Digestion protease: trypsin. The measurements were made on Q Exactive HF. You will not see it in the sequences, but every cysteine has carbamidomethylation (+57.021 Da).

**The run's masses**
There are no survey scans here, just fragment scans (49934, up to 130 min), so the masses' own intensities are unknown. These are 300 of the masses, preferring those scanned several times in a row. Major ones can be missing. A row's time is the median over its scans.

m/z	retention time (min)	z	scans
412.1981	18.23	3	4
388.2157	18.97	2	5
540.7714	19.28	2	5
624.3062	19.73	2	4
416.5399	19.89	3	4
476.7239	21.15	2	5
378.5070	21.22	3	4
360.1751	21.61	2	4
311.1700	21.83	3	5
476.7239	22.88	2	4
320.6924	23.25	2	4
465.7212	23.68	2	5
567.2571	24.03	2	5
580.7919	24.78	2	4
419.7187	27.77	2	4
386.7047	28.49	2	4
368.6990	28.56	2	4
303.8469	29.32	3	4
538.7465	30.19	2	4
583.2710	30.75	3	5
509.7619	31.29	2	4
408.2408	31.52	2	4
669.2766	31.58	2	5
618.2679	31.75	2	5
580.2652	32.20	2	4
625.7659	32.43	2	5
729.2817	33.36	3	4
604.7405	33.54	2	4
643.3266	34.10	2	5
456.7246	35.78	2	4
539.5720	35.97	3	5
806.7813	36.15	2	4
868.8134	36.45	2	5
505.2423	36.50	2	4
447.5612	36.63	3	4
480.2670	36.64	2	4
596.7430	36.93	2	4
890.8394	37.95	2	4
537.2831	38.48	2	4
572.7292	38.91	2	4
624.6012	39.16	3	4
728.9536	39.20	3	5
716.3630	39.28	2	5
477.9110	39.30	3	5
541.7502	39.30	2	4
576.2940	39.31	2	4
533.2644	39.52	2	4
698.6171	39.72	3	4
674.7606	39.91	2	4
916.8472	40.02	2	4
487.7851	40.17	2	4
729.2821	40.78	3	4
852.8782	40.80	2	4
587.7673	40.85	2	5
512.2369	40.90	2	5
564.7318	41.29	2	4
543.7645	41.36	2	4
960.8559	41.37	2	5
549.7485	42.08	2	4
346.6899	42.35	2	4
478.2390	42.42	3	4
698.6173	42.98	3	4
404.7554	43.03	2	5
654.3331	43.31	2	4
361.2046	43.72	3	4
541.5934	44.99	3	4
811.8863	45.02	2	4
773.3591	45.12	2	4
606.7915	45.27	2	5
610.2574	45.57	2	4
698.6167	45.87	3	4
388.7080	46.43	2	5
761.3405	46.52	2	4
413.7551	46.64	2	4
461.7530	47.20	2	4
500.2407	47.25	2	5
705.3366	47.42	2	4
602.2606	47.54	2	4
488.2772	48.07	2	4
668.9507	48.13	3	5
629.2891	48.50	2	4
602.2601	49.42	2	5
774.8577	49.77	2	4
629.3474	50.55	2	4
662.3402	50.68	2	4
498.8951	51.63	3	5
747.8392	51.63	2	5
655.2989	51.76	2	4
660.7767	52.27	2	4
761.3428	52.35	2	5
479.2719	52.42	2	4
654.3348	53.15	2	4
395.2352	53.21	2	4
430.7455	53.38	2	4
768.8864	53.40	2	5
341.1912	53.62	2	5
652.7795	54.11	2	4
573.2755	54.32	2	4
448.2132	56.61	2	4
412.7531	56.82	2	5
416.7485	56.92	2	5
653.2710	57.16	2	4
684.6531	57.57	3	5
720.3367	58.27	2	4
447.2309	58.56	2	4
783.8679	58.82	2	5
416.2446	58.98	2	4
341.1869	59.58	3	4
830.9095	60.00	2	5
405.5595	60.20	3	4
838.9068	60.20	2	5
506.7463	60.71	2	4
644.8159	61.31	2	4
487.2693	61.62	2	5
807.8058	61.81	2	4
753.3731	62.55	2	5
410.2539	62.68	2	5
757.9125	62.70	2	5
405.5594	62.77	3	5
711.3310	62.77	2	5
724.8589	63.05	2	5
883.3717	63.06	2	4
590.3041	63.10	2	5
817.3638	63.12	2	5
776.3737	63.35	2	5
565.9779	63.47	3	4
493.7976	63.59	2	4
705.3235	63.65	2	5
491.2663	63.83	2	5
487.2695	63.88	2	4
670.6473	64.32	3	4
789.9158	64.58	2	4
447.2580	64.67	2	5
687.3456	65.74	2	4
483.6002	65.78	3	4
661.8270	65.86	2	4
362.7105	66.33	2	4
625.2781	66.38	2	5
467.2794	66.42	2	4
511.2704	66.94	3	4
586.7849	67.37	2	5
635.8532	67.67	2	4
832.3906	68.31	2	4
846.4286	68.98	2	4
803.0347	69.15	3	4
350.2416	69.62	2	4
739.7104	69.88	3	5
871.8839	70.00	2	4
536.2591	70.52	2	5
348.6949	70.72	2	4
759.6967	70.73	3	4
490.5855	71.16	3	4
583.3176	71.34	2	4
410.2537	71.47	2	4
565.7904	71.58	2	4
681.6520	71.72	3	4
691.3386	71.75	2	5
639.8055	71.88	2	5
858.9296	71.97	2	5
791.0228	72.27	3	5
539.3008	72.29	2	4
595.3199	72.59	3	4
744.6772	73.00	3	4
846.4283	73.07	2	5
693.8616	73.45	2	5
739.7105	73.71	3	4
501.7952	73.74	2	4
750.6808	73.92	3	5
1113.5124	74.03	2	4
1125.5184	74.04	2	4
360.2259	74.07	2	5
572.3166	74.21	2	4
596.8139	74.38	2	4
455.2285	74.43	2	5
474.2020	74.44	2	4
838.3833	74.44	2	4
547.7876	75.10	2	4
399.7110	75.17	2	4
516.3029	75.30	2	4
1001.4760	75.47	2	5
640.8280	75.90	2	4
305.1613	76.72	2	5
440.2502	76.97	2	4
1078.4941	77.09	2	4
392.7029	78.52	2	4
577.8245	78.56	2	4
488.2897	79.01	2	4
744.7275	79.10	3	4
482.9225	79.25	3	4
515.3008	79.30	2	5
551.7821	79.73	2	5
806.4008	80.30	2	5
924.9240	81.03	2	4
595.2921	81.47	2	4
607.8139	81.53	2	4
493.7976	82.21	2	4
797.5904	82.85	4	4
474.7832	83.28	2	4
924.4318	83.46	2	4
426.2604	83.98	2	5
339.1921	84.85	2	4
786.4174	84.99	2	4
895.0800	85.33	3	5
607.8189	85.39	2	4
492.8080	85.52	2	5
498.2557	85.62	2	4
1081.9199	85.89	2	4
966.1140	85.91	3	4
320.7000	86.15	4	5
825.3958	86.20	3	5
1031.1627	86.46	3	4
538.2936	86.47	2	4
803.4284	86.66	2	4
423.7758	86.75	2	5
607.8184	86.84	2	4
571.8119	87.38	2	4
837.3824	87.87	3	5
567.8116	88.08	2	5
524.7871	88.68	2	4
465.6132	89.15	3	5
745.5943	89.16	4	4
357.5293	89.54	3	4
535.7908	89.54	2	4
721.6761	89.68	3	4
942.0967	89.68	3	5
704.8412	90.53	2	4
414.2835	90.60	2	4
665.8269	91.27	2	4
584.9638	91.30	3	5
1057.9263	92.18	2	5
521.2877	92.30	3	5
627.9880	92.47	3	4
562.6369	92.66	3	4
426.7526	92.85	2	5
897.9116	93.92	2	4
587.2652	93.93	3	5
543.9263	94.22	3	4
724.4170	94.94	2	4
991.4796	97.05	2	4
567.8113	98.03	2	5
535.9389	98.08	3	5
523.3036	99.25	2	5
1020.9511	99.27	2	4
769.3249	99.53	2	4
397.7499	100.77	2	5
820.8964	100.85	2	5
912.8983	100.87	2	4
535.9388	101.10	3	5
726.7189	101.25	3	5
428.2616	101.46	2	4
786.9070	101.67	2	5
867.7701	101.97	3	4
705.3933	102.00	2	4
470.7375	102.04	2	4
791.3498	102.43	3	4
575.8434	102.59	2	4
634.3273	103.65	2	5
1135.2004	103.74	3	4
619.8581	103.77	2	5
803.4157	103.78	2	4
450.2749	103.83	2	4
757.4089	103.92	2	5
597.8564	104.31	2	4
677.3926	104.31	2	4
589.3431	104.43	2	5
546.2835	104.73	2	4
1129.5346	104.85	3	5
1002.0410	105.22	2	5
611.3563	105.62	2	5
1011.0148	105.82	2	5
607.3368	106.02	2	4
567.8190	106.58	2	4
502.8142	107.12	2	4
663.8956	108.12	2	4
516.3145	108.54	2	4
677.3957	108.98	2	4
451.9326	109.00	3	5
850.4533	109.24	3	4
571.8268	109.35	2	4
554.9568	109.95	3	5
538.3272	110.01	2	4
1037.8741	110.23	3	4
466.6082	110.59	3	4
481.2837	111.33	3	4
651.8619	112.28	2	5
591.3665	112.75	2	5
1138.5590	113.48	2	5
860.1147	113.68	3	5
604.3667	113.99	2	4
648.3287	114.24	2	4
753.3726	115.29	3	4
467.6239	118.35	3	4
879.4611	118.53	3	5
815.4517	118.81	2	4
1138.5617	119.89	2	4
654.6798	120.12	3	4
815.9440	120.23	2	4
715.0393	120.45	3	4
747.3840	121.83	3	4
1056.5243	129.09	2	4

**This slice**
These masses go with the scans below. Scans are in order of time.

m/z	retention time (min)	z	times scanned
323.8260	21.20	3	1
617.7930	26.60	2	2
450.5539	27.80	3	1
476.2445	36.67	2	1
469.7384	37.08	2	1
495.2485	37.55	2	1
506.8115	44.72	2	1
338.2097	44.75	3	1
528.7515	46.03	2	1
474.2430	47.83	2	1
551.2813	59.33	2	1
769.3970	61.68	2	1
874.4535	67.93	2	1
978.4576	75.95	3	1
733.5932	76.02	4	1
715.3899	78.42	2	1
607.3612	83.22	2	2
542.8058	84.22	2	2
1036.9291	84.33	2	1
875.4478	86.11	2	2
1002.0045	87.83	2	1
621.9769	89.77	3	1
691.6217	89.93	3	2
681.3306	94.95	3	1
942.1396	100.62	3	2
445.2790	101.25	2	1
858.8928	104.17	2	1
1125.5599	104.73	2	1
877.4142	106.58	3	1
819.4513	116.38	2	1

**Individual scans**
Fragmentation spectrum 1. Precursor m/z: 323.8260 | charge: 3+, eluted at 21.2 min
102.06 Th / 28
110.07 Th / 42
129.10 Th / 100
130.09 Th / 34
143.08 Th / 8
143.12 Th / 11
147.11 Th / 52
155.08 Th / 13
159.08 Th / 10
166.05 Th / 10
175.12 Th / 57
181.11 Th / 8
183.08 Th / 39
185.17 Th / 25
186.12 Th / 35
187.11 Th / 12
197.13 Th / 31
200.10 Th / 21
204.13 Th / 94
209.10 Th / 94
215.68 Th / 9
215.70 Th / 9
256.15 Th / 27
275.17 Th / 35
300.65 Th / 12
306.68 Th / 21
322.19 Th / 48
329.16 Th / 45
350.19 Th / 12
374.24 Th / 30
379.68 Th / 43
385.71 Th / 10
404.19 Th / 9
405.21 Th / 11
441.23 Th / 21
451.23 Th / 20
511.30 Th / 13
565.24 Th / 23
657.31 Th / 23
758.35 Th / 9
Assignment: AHLEEDAGK
Probability: 0.99
Fragment ions:
129.10 y1-H2O
204.13 y2
209.10 b2
147.11 y1
322.19 b3
110.07 imm H
275.17 y3
186.12 y2-H2O
130.09 y1-NH3
102.06 imm E
451.23 b4
187.11 y2-NH3
181.11 a2

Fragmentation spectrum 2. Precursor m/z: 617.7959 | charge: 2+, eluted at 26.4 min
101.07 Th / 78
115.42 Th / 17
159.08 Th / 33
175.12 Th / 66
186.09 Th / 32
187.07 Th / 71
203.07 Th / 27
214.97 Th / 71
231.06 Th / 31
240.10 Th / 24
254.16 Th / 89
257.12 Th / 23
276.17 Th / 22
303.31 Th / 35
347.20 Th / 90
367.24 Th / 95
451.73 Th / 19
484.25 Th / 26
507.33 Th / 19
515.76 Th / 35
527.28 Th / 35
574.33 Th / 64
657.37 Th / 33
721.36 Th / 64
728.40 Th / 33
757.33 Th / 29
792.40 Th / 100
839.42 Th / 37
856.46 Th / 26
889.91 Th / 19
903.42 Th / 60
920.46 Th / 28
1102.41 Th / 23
Assignment: GEQQAM[Oxidation]QVATR
Probability: 0.99
Fragment ions:
792.40 y7
347.20 y3
101.07 imm Q
187.07 b2
175.12 y1
721.36 y6
574.33 y5
515.76 y9-H2O(2+)
159.08 a2
728.40 y7-CH4SO
657.37 y6-CH4SO
920.46 y8
856.46 y8-CH4SO
257.12 QQ internal
276.17 y2
451.73 y8-H2O(2+)

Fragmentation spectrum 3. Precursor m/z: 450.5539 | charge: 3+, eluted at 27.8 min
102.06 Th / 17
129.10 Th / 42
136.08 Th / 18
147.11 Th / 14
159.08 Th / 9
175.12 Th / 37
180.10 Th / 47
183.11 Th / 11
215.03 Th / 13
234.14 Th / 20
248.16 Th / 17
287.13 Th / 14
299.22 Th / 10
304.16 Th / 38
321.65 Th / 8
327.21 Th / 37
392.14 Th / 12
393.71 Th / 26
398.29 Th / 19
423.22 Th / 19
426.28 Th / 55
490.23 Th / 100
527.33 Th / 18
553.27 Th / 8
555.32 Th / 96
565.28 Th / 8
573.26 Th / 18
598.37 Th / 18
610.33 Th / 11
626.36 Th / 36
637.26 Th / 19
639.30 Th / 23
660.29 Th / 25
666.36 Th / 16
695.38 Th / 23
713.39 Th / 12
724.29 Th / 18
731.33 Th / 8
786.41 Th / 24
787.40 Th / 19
Assignment: RAVVEASM[Oxidation]GEER
Probability: 0.99
Fragment ions:
490.23 y4
555.32 b5
426.28 b4
304.16 y2
175.12 y1
327.21 b3
626.36 b6
660.29 y6-CH4SO
695.38 b7-H2O
637.26 y5
398.29 a4
724.29 y6
573.26 y5-CH4SO
527.33 a5
598.37 a6
102.06 imm E
287.13 y2-NH3
713.39 b7
299.22 a3
159.08 AS internal
731.33 y7-CH4SO

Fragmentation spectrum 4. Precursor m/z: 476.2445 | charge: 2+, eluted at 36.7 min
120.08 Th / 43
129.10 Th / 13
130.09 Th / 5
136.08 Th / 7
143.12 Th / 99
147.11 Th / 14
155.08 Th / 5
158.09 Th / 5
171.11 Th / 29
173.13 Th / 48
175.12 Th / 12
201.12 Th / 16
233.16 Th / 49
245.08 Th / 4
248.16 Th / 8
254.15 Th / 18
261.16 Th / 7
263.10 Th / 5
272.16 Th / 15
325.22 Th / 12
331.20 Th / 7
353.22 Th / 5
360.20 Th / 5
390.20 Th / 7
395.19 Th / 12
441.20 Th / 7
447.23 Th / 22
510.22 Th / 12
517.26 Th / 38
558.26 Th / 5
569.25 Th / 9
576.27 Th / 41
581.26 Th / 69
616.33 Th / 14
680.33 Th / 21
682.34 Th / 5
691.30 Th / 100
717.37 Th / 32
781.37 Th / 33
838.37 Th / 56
Assignment: GITVADM[Oxidation]TK
Probability: 0.99
Fragment ions:
143.12 a2
581.26 y5
517.26 y5-CH4SO
781.37 y7
717.37 y7-CH4SO
171.11 b2
680.33 y6
254.15 b3-H2O
272.16 b3
147.11 y1
616.33 y6-CH4SO
129.10 y1-H2O
510.22 y4
395.19 y3
248.16 y2
331.20 y3-CH4SO
130.09 y1-NH3
353.22 b4-H2O

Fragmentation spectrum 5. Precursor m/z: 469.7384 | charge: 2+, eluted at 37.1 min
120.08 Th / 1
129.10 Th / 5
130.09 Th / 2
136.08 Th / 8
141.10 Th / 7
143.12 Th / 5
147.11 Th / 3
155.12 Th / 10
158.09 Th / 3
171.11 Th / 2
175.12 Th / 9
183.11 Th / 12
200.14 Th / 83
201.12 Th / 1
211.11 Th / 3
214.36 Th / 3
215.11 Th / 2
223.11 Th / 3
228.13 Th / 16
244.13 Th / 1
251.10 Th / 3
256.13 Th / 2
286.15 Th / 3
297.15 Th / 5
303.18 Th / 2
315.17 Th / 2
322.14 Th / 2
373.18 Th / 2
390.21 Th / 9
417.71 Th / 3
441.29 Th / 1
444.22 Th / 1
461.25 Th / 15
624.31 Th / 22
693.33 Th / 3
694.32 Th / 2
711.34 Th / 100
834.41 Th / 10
Assignment: NLSYASAGR
Probability: 0.99
Fragment ions:
711.34 y7
200.14 a2
624.31 y6
228.13 b2
461.25 y5
183.11 LS-H2O internal
175.12 y1
390.21 y4
136.08 imm Y
297.15 b3-H2O
211.11 b2-NH3
223.11 SY-CO internal
693.33 y7-H2O
251.10 SY internal
158.09 y1-NH3
286.15 y3-NH3
694.32 y7-NH3
315.17 b3
303.18 y3
322.14 SYA internal
373.18 y4-NH3
215.11 y2-NH3
444.22 y5-NH3
201.12 LS internal

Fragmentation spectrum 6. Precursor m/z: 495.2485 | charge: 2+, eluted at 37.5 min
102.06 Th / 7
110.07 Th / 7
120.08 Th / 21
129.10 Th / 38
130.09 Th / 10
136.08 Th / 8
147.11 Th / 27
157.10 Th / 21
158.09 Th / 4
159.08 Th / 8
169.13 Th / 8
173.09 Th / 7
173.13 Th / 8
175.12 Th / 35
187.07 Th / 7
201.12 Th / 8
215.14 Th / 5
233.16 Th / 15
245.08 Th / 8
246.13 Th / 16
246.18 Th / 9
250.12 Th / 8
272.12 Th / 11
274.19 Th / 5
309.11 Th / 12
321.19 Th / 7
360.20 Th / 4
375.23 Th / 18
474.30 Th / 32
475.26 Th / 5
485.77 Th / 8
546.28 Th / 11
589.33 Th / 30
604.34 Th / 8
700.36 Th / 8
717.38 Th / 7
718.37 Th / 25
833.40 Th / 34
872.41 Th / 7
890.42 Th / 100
Assignment: VGDEDVTVR
Probability: 0.99
Fragment ions:
890.42 y8
129.10 a2
175.12 y1
833.40 y7
474.30 y4
589.33 y5
718.37 y6
157.10 b2
375.23 y3
272.12 b3
700.36 y6-H2O
173.13 VT-CO internal
201.12 VT internal
245.08 DE internal
872.41 y8-H2O
102.06 imm E
274.19 y2
158.09 y1-NH3

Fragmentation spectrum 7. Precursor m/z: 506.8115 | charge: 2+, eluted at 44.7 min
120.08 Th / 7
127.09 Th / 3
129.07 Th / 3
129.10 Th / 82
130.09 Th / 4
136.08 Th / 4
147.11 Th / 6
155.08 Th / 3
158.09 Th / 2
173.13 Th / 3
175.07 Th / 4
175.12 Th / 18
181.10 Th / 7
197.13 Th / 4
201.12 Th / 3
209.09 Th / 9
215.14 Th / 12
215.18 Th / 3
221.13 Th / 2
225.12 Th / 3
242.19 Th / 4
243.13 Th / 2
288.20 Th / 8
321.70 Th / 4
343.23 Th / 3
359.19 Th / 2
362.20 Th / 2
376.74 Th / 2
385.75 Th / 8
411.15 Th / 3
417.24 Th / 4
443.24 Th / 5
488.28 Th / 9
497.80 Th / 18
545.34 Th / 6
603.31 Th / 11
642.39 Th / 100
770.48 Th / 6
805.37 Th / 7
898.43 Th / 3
Assignment: ELKPGTVIR
Probability: 0.98
Fragment ions:
642.39 y6
497.80 precursor-H2O(2+)
175.12 y1
215.14 a2
288.20 y2
385.75 y7(2+)
770.48 y7
545.34 y5
242.19 LK internal
321.70 y6(2+)
201.12 TV internal
173.13 TV-CO internal
225.12 b2-H2O
155.08 PG internal
343.23 a3
127.09 PG-CO internal
158.09 y1-NH3
376.74 y7-H2O(2+)
243.13 b2

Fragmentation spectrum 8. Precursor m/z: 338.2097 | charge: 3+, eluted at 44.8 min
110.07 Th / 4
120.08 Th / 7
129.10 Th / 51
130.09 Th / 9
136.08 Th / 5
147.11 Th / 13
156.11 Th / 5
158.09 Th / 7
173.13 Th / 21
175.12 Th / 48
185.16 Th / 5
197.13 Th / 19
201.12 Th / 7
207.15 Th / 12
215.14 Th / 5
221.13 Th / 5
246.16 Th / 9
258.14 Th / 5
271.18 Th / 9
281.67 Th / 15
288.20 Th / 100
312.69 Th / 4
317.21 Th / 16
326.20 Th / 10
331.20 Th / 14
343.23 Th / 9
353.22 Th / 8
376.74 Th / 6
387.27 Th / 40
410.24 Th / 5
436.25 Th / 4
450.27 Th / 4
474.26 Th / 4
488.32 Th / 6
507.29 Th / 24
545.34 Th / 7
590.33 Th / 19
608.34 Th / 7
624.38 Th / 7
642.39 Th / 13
Same neutral mass as scan 7, at another charge and at about the same time. Shared peaks include scan 7's y1, y2, y5 and y6.
Assignment: ELKPGTVIR
Probability: 0.99
Fragment ions:
288.20 y2
175.12 y1
387.27 y3
507.29 b5-H2O
173.13 TV-CO internal
642.39 y6
343.23 a3
271.18 y2-NH3
353.22 b3-H2O
201.12 TV internal
608.34 b6-H2O
158.09 y1-NH3
624.38 y6-H2O
545.34 y5
488.32 y4
376.74 y7-H2O(2+)
258.14 GTV internal
215.14 a2
450.27 b4-H2O
312.69 y6-H2O(2+)

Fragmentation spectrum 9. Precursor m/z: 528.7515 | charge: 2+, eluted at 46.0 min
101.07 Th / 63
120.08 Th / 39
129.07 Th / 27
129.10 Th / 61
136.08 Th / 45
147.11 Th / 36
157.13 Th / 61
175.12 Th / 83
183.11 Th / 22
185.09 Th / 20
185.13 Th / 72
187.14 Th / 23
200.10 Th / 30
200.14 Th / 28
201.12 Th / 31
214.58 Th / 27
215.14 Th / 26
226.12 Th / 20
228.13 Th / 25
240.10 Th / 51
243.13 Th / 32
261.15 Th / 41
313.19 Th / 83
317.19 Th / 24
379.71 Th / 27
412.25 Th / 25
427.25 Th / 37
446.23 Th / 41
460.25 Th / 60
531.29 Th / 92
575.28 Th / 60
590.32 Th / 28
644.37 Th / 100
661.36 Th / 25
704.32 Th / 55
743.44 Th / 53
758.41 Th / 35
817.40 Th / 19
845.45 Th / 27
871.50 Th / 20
Assignment: [Gln->pyro-Glu]-QQLEEEAAR
Probability: 0.99
Fragment ions:
175.12 y1
101.07 imm Q
575.28 y5
704.32 y6
240.10 b2
446.23 y4
317.19 y3
817.40 y7
Further peaks fit a co-eluting peptide: LAQVLAAQNK/2 at m/z 528.31, with y1 147.11, b2 185.13, y2 261.15, b3 313.19, b4 412.25, y4 460.25, y5 531.29, y6 644.37, y7 743.44, y8 871.50

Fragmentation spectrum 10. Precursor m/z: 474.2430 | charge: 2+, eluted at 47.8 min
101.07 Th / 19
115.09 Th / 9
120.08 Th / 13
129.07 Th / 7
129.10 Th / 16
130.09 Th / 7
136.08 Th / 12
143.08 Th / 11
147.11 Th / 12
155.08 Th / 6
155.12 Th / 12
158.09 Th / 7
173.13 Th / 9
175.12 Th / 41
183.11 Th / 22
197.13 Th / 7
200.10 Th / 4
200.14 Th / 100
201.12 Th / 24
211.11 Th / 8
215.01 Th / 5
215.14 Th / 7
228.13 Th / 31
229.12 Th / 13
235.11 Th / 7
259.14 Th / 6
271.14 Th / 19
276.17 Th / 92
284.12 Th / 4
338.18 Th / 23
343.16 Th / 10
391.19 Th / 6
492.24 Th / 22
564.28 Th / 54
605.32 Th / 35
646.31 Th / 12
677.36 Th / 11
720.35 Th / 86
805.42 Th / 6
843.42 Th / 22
Assignment: NLDITDTR
Probability: 0.99
Fragment ions:
200.14 a2
276.17 y2
720.35 y6
175.12 y1
605.32 y5
228.13 b2
201.12 LD-CO internal
492.24 y4
229.12 LD internal
343.16 b3
211.11 b2-NH3
158.09 y1-NH3
197.13 IT-H2O internal
215.14 IT internal
259.14 y2-NH3
391.19 y3

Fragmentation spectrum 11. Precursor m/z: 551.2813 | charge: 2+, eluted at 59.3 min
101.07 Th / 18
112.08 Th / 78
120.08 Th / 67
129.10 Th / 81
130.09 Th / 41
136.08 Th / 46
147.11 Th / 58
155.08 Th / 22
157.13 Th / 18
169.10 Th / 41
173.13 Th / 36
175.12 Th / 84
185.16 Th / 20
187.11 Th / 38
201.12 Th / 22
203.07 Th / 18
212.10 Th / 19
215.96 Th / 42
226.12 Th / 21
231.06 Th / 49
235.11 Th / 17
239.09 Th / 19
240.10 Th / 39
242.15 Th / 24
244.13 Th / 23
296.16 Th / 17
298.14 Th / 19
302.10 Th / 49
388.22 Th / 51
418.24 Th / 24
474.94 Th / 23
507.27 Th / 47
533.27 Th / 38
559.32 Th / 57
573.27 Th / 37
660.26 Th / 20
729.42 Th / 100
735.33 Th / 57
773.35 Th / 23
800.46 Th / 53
Assignment: DDAAGLAIAER
Probability: 0.99
Fragment ions:
729.42 y7
175.12 y1
559.32 y5
800.46 y8
302.10 b3
231.06 b2
242.15 AGL internal
203.07 a2

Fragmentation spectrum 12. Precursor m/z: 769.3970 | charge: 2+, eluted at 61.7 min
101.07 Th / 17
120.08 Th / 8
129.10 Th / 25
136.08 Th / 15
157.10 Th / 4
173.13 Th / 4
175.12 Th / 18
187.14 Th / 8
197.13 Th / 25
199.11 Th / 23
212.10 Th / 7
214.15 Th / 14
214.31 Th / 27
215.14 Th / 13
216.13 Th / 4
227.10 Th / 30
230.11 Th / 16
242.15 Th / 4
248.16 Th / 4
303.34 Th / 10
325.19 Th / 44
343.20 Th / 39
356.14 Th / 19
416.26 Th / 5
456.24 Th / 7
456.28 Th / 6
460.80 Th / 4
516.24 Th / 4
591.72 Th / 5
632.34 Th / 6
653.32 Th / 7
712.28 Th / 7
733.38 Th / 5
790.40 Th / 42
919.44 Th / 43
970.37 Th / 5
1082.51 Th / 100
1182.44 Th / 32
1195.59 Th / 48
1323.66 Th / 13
Assignment: ITQIYEGTSEIQR
Probability: 0.99
Fragment ions:
1082.51 y9
1195.59 y10
325.19 b3-H2O
919.44 y8
790.40 y7
343.20 b3
197.13 b2-H2O
175.12 y1
101.07 imm Q
230.11 TQ internal
136.08 imm Y
214.15 QI-CO internal
215.14 b2
1323.66 y11
187.14 a2
653.32 y11-H2O(2+)
212.10 TQ-H2O internal
456.28 b4
632.34 y5
416.26 y3
733.38 y6
242.15 QI internal

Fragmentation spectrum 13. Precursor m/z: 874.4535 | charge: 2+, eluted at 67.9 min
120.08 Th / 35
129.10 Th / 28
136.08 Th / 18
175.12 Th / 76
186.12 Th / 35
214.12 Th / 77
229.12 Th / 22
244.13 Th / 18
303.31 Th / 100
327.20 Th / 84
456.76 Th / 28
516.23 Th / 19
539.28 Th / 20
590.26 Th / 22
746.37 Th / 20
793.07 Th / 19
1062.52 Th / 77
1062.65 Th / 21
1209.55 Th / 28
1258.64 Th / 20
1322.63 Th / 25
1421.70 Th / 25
Assignment: NVIVIM[Oxidation]TTNAGAETAAR
Probability: 0.90
Fragment ions:
327.20 b3
1062.52 y11
214.12 b2
175.12 y1
186.12 a2
1209.55 y12
1322.63 y13
1421.70 y14
1258.64 y13-CH4SO
746.37 y8
244.13 TAA internal

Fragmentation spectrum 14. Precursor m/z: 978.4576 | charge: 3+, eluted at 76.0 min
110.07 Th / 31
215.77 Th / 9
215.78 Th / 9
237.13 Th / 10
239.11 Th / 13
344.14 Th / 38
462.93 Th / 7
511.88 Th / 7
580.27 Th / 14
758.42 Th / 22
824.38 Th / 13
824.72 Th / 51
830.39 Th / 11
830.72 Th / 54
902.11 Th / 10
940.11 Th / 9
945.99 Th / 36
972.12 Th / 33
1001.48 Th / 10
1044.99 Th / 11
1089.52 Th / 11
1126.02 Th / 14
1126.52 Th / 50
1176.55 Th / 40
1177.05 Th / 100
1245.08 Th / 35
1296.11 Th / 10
Assignment: DDIVHTYSGVRPLCNDESDNPSAITR as its M+2 isotope
Probability: 0.60
Fragment ions:
1177.05 y21(2+)+i
1126.52 y20(2+)+i
1176.55 y21(2+)
344.14 b3
1245.08 y22(2+)
972.12 precursor-NH3(3+)
110.07 imm H
758.42 y7
580.27 b5
1126.02 y20(2+)
1089.52 y10

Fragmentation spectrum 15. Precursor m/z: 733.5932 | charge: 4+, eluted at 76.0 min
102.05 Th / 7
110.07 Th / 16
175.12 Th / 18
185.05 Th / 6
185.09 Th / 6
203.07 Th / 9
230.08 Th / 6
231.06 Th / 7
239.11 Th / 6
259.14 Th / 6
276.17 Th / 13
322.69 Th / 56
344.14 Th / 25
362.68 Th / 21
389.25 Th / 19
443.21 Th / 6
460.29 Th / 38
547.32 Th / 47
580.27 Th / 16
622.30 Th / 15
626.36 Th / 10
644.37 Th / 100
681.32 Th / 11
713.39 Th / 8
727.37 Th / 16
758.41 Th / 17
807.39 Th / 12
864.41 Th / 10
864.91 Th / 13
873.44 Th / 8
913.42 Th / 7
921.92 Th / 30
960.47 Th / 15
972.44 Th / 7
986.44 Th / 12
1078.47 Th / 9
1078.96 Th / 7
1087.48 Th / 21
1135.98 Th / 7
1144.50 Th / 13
Assignment: DDIVHTYSGVRPLCNDESDNPSAITR
Probability: 0.99
Fragment ions:
644.37 y6
322.69 y6(2+)
547.32 y5
460.29 y4
921.92 b16(2+)
344.14 b3
1087.48 b19(2+)
389.25 y3
175.12 y1
758.41 y7
727.37 b13(2+)
110.07 imm H
580.27 b5
960.47 y9
622.30 b11(2+)
864.91 b15(2+)+i
276.17 y2
1144.50 b20(2+)
986.44 b17(2+)
807.39 b14(2+)
681.32 b6
864.41 b15(2+)
626.36 y6-H2O
1078.47 b19-H2O(2+)
203.07 a2
873.44 y8
231.06 b2
1078.96 b19-NH3(2+)
102.05 imm E
1135.98 b20-NH3(2+)
239.11 HT internal
230.08 ND internal
185.09 PS internal
443.21 b4
259.14 y2-NH3

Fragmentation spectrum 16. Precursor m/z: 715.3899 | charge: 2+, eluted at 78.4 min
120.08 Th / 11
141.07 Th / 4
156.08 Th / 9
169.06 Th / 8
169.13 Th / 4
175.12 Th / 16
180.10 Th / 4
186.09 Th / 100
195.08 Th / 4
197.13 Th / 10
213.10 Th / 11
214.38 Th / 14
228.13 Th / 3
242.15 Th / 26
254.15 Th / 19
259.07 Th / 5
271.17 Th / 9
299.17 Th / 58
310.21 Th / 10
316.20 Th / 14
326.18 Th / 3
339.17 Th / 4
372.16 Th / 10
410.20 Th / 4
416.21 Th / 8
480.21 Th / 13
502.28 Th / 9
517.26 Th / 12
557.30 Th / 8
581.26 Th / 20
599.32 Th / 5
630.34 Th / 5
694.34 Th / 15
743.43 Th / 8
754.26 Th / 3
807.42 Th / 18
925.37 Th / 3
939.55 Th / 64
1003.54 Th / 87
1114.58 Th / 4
Assignment: ANLQPVLITGM[Oxidation]EK
Probability: 0.99
Fragment ions:
186.09 b2
1003.54 y9
939.55 y9-CH4SO
299.17 b3
242.15 LQ internal
581.26 y5
807.42 y7
694.34 y6
480.21 y4
517.26 y5-CH4SO
310.21 PVL internal
197.13 PV internal
502.28 y9(2+)
271.17 a3
169.06 b2-NH3
416.21 y4-CH4SO
557.30 y10-H2O(2+)
743.43 y7-CH4SO
630.34 y6-CH4SO
1114.58 y10-NH3
169.13 PV-CO internal
410.20 b4-NH3
228.13 NL internal

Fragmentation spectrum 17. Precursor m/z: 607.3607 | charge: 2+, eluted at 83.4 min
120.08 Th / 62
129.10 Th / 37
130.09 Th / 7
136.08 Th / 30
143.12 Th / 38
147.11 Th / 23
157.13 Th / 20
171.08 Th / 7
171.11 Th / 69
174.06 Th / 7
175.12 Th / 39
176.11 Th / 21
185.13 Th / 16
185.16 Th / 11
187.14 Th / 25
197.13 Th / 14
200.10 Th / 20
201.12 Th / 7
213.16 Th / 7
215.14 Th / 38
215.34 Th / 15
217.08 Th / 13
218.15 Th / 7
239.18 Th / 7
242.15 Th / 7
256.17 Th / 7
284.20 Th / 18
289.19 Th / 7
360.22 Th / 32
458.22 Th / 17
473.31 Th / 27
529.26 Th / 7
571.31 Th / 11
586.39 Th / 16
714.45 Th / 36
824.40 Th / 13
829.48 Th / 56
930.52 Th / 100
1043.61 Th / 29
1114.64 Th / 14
Assignment: VAITDGAIIAAAK
Probability: 0.99
Fragment ions:
930.52 y10
171.11 b2
829.48 y9
215.14 IT internal
143.12 a2
129.10 y1-H2O
714.45 y8
360.22 y4
1043.61 y11
473.31 y5
187.14 IT-CO internal
147.11 y1
157.13 AI-CO internal
284.20 b3
185.13 AI internal
586.39 y6
197.13 IT-H2O internal
1114.64 y12
217.08 TD internal
130.09 y1-NH3
289.19 y3
201.12 y2-NH3
242.15 GAI internal
256.17 IAA internal
218.15 y2

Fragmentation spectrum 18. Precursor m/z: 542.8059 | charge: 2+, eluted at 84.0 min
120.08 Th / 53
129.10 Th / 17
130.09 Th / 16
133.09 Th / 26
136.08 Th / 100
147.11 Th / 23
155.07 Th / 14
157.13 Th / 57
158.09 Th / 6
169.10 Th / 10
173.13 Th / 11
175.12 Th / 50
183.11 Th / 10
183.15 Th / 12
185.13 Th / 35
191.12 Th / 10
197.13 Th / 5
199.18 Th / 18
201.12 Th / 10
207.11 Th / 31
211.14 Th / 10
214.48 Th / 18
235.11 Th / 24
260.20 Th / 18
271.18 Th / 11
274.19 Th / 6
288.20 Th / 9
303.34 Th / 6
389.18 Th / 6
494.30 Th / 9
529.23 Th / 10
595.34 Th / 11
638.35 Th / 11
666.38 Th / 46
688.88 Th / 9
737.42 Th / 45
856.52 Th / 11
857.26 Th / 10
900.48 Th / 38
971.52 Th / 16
Assignment: LAYAATSFIK
Probability: 0.99
Fragment ions:
136.08 imm Y
157.13 a2
120.08 imm F
666.38 y6
737.42 y7
900.48 y8
185.13 b2
207.11 AY-CO internal
235.11 AY internal
147.11 y1
260.20 y2
129.10 y1-H2O
130.09 y1-NH3
971.52 y9
595.34 y5
494.30 y4

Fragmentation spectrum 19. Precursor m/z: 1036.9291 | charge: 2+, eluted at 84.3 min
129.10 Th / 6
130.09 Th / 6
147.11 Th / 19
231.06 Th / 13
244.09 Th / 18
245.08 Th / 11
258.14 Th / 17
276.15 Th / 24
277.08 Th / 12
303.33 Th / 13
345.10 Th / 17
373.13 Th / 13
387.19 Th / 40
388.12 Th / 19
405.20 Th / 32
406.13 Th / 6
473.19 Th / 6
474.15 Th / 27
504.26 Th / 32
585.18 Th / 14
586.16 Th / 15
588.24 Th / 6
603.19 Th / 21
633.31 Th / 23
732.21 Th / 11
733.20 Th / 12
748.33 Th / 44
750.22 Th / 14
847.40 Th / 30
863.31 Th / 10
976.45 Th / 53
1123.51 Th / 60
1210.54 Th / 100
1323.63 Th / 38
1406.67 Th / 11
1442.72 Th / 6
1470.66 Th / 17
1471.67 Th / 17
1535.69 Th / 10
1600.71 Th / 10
Assignment: DDNEEM[Oxidation]LSFEVDEVEEK
Probability: 0.99
Fragment ions:
1210.54 y10
1123.51 y9
976.45 y8
748.33 y6
387.19 y3-H2O
1323.63 y11
504.26 y4
405.20 y3
847.40 y7
474.15 b4
276.15 y2
633.31 y5
603.19 b5
388.12 EEM[Oxidation]-H2O internal
147.11 y1
244.09 NE internal
1471.67 y12+i
345.10 b3
1470.66 y12
258.14 y2-H2O
586.16 b5-NH3
750.22 b6
585.18 b5-H2O
373.13 NEE internal
231.06 b2
277.08 EM[Oxidation] internal
733.20 b6-NH3
732.21 b6-H2O
1406.67 y12-CH4SO
245.08 DE internal
863.31 b7
129.10 y1-H2O
406.13 EEM[Oxidation] internal
130.09 y1-NH3
473.19 EVDE internal

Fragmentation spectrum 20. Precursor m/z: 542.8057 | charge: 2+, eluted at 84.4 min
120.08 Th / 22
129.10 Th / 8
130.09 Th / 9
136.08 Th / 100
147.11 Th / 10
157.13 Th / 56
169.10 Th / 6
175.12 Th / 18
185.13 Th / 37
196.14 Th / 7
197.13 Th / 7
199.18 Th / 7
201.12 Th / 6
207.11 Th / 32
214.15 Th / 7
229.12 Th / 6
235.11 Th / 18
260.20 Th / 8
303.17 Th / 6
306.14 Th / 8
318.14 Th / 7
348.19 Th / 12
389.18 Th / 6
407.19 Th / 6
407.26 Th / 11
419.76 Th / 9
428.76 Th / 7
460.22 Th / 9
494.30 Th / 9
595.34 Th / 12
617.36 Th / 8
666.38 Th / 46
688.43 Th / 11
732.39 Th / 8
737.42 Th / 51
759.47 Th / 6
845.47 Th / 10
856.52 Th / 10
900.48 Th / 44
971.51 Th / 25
The same precursor as scan 18 and at about the same time. Recurring here: scan 18's y1, y2, y4, y5, y6, y7, y8 and y9.
Assignment: LAYAATSFIK
Probability: 0.99
Fragment ions:
136.08 imm Y
157.13 a2
737.42 y7
666.38 y6
900.48 y8
185.13 b2
207.11 AY-CO internal
971.51 y9
120.08 imm F
235.11 AY internal
348.19 b3
595.34 y5
407.26 y3
147.11 y1
494.30 y4
130.09 y1-NH3
260.20 y2
306.14 AYA internal
129.10 y1-H2O
407.19 YAAT internal

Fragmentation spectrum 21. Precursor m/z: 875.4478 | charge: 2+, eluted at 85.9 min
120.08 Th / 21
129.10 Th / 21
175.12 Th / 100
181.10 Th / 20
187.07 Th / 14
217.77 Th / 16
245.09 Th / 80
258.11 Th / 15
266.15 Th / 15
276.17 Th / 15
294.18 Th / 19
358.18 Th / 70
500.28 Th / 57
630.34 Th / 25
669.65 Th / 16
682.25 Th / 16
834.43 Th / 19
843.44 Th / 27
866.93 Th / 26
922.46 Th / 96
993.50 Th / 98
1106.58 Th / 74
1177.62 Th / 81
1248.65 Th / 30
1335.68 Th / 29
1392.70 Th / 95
Assignment: M[Oxidation]PLGSAALAGTTYPIDR
Probability: 0.99
Fragment ions:
175.12 y1
993.50 y9
922.46 y8
1392.70 y14
1177.62 y11
245.09 b2
1106.58 y10
358.18 b3
500.28 y4
1248.65 y12
1335.68 y13
843.44 precursor-CH4SO(2+)
866.93 precursor-NH3(2+)
181.10 b2-CH4SO
294.18 b3-CH4SO

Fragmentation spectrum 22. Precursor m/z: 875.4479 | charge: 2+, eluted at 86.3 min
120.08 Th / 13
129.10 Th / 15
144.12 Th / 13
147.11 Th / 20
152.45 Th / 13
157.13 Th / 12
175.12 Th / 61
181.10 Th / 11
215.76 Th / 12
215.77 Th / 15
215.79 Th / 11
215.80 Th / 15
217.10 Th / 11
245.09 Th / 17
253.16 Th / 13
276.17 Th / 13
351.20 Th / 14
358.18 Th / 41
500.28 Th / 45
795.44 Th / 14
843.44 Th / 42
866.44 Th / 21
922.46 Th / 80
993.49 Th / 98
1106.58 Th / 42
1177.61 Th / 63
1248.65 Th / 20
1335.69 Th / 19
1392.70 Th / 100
Same precursor as scan 21 and at about the same time. The peaks in common include that scan's y4, y8, y9, y10, y11, y12, y13 and y14.
Assignment: M[Oxidation]PLGSAALAGTTYPIDR
Probability: 0.99
Fragment ions:
1392.70 y14
993.49 y9
922.46 y8
1177.61 y11
175.12 y1
500.28 y4
1106.58 y10
843.44 precursor-CH4SO(2+)
358.18 b3
866.44 precursor-H2O(2+)
1248.65 y12
1335.69 y13
245.09 b2
351.20 b4-CH4SO
181.10 b2-CH4SO
217.10 a2

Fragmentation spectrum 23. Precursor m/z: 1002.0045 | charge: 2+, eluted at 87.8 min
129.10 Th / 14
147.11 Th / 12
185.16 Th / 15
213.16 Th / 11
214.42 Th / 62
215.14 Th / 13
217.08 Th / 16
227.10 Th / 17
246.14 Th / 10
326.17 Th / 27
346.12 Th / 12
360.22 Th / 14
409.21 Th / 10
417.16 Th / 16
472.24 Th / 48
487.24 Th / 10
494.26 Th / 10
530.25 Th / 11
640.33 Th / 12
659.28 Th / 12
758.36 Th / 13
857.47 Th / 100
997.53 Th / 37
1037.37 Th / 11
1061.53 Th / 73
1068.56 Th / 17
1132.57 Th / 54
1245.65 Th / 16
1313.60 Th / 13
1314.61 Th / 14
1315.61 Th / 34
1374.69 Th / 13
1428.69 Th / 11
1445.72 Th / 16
Assignment: LVTDEAELAGM[Oxidation]PESALAAAK
Probability: 0.90
Fragment ions:
857.47 y9
1061.53 y11
1132.57 y12
997.53 y11-CH4SO
227.10 PE internal
1068.56 y12-CH4SO
217.08 TD internal
1245.65 y13
1445.72 y15
417.16 TDEA internal
185.16 a2
360.22 y4
129.10 y1-H2O
758.36 b7
1374.69 y14
147.11 y1
346.12 TDE internal
213.16 b2

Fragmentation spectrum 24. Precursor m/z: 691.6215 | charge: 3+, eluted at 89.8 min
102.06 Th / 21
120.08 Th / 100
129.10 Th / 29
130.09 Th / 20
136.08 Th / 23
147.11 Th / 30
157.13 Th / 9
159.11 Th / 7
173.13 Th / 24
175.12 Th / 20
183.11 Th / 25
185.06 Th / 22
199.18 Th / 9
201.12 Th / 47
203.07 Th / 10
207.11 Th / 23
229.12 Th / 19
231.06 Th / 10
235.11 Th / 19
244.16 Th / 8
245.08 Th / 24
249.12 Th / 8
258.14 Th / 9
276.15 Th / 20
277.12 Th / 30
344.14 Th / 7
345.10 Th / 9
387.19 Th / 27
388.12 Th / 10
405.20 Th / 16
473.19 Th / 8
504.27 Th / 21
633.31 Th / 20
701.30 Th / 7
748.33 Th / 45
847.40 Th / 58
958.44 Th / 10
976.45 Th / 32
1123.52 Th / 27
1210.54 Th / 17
The same neutral mass as scan 19, in a different charge state, but 5 min later. Recurring here: scan 19's y3, y4, y5, y6, y7, y8, y9 and y10.
Assignment: DDNEEM[Oxidation]LSFEVDEVEEK
Probability: 0.99
Fragment ions:
120.08 imm F
847.40 y7
201.12 LS internal
748.33 y6
976.45 y8
147.11 y1
277.12 FE internal
129.10 y1-H2O
1123.52 y9
387.19 y3-H2O
183.11 LS-H2O internal
245.08 DE internal
173.13 LS-CO internal
207.11 SF-CO internal
504.27 y4
102.06 imm E
130.09 y1-NH3
633.31 y5
276.15 y2
235.11 SF internal
229.12 EV internal
1210.54 y10
405.20 y3
231.06 b2
958.44 y8-H2O
203.07 a2
258.14 y2-H2O
345.10 b3
473.19 EVDE internal
249.12 FE-CO internal
344.14 EVD internal

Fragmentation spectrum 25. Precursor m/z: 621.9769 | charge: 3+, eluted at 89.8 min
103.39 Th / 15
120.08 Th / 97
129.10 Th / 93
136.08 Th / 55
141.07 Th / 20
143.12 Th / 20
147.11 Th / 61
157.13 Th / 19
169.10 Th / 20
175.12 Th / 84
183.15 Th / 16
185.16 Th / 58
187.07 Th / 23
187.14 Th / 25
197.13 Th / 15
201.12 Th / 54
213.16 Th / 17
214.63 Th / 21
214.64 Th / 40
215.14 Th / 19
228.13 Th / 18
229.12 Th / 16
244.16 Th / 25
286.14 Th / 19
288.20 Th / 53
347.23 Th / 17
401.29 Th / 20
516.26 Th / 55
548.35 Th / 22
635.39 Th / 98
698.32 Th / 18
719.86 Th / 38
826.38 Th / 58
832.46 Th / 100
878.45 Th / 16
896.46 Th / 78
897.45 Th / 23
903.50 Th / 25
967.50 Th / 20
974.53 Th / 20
Assignment: ADINHFQAAGGM[Oxidation]SFLIR
Probability: 0.99
Fragment ions:
832.46 y8-CH4SO
635.39 y5
120.08 imm F
175.12 y1
896.46 y8
826.38 b7
288.20 y2
903.50 y9-CH4SO
187.07 b2
548.35 y4
967.50 y9
401.29 y3
974.53 y10-CH4SO
698.32 b6
878.45 y8-H2O

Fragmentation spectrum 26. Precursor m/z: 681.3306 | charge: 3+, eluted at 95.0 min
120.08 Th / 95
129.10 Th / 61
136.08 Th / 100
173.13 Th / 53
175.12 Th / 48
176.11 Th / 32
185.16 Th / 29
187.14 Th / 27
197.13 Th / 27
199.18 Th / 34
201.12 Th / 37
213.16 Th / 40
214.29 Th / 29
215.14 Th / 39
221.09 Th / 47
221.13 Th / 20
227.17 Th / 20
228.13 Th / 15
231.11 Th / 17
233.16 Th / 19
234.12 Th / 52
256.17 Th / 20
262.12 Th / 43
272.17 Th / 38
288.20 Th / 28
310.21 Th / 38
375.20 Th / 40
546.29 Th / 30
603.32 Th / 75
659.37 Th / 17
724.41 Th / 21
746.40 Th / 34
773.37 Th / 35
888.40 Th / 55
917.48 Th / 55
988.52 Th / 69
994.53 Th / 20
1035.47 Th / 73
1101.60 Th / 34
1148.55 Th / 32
Assignment: YGVDTGKDLAEM[Oxidation]SLEELR
Probability: 0.90
Fragment ions:
136.08 imm Y
175.12 y1
221.09 b2
746.40 y6
546.29 y4
288.20 y2
659.37 y5
Further peaks fit a co-eluting peptide: LTLFDSGLDEPR/2 at m/z 681.85, with b2 215.14, y2 272.17, y7 773.37, y8 888.40, y9 1035.47, y10 1148.55

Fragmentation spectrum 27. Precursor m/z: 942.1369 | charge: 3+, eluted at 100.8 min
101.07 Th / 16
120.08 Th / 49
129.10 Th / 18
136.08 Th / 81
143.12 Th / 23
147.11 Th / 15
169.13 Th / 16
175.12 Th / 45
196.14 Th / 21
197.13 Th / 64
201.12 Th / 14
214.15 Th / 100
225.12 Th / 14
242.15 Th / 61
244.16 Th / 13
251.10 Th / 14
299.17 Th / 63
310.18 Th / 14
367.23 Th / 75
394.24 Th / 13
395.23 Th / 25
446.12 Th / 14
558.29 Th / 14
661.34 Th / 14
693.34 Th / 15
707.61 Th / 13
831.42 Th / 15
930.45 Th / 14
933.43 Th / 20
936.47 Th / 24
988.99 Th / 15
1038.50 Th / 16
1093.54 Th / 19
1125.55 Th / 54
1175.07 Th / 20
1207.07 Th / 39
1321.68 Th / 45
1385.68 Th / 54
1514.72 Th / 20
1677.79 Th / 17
Assignment: QLGIYSSVGQ[Deamidated]LYEPVDKDQVM[Oxidation]FYK
Probability: 0.80
Alternative assignments: QLGIYSSVGQLYEPVDKDQVM[Oxidation]FYK as its M+1 isotope, 0.05
A deamidated peptide is hard to tell from a heavier isotope of the unmodified one.
Fragment ions for the leading candidate:
214.15 a2
136.08 imm Y
197.13 PV internal
299.17 b3
242.15 b2
1125.55 y19(2+)
1385.68 y11
120.08 imm F
1321.68 y11-CH4SO
1207.07 y20(2+)
395.23 b4-NH3
1514.72 y12
1175.07 y20-CH4SO(2+)
1093.54 y19-CH4SO(2+)
129.10 y1-H2O
1677.79 y13
169.13 PV-CO internal
1038.50 y17(2+)
101.07 a1
693.34 y11(2+)
147.11 y1
831.42 y6
310.18 y2
225.12 b2-NH3
251.10 YS internal
661.34 y11-CH4SO(2+)
558.29 b5-NH3
394.24 b4-H2O

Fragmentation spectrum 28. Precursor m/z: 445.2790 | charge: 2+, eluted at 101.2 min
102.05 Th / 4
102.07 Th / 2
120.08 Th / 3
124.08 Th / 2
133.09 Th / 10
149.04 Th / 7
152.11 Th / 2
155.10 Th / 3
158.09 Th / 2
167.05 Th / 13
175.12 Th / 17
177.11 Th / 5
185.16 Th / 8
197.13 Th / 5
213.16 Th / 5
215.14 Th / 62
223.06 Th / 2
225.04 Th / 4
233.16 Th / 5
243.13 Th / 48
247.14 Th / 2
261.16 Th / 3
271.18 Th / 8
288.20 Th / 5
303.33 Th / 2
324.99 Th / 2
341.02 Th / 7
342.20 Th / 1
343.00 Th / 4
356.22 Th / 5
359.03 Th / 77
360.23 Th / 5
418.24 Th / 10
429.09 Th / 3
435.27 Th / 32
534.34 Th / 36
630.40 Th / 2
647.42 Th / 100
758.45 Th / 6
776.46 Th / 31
Assignment: IELVFIR
Probability: 0.95
Fragment ions:
647.42 y5
215.14 a2
243.13 b2
534.34 y4
435.27 y3
776.46 y6
175.12 y1
418.24 y3-NH3
271.18 y2-NH3
185.16 LV-CO internal
758.45 y6-H2O
356.22 b3
288.20 y2
233.16 FI-CO internal
213.16 LV internal
360.23 LVF internal
102.05 imm E
120.08 imm F
261.16 FI internal
247.14 VF internal
630.40 y5-NH3
158.09 y1-NH3
342.20 ELV internal

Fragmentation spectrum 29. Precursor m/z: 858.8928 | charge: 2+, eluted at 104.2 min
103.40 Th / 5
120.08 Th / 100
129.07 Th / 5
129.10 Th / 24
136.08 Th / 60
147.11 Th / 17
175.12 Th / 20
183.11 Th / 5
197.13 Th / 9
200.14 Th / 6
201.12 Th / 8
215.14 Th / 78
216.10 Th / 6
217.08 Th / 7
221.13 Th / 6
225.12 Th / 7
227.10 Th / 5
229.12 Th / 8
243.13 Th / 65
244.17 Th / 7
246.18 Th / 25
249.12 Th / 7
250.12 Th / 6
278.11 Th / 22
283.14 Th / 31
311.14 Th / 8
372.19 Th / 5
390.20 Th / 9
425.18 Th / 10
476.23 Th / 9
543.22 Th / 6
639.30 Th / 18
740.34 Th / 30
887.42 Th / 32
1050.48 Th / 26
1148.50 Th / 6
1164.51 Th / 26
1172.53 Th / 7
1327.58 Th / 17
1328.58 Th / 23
Assignment: ELFYNYFTYDDVK
Probability: 0.99
Fragment ions:
120.08 imm F
215.14 a2
243.13 b2
136.08 imm Y
887.42 y7
283.14 FY-CO internal
740.34 y6
1164.51 y9
1050.48 y8
246.18 y2
129.10 y1-H2O
1328.58 y10+i
278.11 YN internal
639.30 y5
1327.58 y10
147.11 y1
425.18 FYN internal
476.23 y4
390.20 b3
311.14 FY internal
249.12 FT internal
225.12 b2-H2O
221.13 FT-CO internal
250.12 YN-CO internal
372.19 b3-H2O

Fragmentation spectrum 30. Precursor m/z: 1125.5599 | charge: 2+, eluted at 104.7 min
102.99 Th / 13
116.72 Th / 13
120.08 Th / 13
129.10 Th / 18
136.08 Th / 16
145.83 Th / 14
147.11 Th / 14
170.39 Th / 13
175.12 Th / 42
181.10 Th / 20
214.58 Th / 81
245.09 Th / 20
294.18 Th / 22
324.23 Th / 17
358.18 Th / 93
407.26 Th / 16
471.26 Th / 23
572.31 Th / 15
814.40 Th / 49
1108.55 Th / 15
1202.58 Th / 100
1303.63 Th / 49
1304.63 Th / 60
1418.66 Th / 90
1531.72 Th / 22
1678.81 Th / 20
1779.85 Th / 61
Assignment: M[Oxidation]PIITFIDTPGAYPGVGAEER
Probability: 0.99
Fragment ions:
1202.58 y12
358.18 b3
1418.66 y14
1779.85 y17
1304.63 y13+i
814.40 y8
1303.63 y13
175.12 y1
471.26 b4
1531.72 y15
294.18 b3-CH4SO
1678.81 y16
181.10 b2-CH4SO
245.09 b2
324.23 PII internal
136.08 imm Y
407.26 b4-CH4SO
572.31 b5
120.08 imm F

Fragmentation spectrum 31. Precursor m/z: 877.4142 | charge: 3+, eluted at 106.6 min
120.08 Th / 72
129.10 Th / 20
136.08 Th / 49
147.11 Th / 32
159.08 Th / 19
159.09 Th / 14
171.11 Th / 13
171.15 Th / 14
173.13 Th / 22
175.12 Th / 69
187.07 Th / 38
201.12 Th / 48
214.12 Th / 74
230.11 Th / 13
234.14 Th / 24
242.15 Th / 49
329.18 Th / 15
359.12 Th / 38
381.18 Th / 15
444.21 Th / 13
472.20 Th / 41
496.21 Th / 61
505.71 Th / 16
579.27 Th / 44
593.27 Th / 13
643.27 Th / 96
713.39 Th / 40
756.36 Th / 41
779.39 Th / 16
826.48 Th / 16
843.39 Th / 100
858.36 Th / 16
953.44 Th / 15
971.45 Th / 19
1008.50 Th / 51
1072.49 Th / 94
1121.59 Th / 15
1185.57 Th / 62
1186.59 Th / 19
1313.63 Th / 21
Assignment: DAN[Deamidated]GINSNATSASLQLTQSIFDM[Oxidation]SK
Probability: 0.95
Fragment ions:
843.39 y7
643.27 y5
1072.49 y9
120.08 imm F
1185.57 y10
496.21 y4
1008.50 y9-CH4SO
242.15 LQ internal
201.12 SL internal
579.27 y5-CH4SO
756.36 y6
472.20 b5
187.07 b2
359.12 b4
147.11 y1
234.14 y2
173.13 SL-CO internal
1313.63 y11
129.10 y1-H2O
159.08 a2
971.45 y8
779.39 y7-CH4SO
858.36 b9
329.18 SLQ internal
381.18 y3
1121.59 y10-CH4SO
953.44 y8-H2O
230.11 TQ internal
171.11 GI internal
444.21 a5

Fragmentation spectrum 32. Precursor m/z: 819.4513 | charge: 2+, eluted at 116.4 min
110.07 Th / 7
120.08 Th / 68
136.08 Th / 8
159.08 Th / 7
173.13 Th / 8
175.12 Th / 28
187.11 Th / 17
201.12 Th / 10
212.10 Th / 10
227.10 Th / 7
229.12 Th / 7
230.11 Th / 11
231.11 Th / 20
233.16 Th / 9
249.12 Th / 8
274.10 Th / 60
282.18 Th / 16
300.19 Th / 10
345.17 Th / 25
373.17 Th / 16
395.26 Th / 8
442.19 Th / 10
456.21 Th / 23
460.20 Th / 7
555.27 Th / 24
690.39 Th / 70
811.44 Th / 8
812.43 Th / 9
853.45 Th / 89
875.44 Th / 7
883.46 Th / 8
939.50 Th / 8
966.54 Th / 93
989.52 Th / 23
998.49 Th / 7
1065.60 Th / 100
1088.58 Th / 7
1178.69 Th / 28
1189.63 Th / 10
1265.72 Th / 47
Assignment: SADVSIVLYPLSAFR
Probability: 0.99
Fragment ions:
1065.60 y9
966.54 y8
853.45 y7
690.39 y6
120.08 imm F
274.10 b3
1265.72 y11
175.12 y1
1178.69 y10
345.17 a4
555.27 b6-H2O
187.11 VS internal
282.18 VSI-H2O internal
373.17 b4
201.12 SI internal
442.19 b5-H2O
300.19 VSI internal
136.08 imm Y
173.13 SI-CO internal
460.20 b5
159.08 b2

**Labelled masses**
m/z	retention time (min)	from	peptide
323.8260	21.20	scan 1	AHLEEDAGK
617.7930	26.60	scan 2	GEQQAM[Oxidation]QVATR
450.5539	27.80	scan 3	RAVVEASM[Oxidation]GEER
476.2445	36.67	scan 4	GITVADM[Oxidation]TK
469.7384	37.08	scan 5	NLSYASAGR
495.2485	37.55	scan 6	VGDEDVTVR
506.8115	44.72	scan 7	ELKPGTVIR
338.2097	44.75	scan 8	ELKPGTVIR
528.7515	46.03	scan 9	[Gln->pyro-Glu]-QQLEEEAAR
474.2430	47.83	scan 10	NLDITDTR
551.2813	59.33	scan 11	DDAAGLAIAER
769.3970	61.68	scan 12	ITQIYEGTSEIQR
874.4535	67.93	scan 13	NVIVIM[Oxidation]TTNAGAETAAR
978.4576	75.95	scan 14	DDIVHTYSGVRPLCNDESDNPSAITR as its M+2 isotope (uncertain)
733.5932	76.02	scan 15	DDIVHTYSGVRPLCNDESDNPSAITR
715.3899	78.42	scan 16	ANLQPVLITGM[Oxidation]EK
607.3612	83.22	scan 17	VAITDGAIIAAAK
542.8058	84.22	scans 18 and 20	LAYAATSFIK
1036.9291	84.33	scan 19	DDNEEM[Oxidation]LSFEVDEVEEK
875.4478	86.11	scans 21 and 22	M[Oxidation]PLGSAALAGTTYPIDR
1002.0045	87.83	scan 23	LVTDEAELAGM[Oxidation]PESALAAAK
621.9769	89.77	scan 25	ADINHFQAAGGM[Oxidation]SFLIR
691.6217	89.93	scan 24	DDNEEM[Oxidation]LSFEVDEVEEK
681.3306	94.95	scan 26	YGVDTGKDLAEM[Oxidation]SLEELR
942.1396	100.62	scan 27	QLGIYSSVGQ[Deamidated]LYEPVDKDQVM[Oxidation]FYK (uncertain)
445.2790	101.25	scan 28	IELVFIR
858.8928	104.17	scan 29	ELFYNYFTYDDVK
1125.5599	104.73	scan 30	M[Oxidation]PIITFIDTPGAYPGVGAEER
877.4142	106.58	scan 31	DAN[Deamidated]GINSNATSASLQLTQSIFDM[Oxidation]SK
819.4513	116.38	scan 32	SADVSIVLYPLSAFR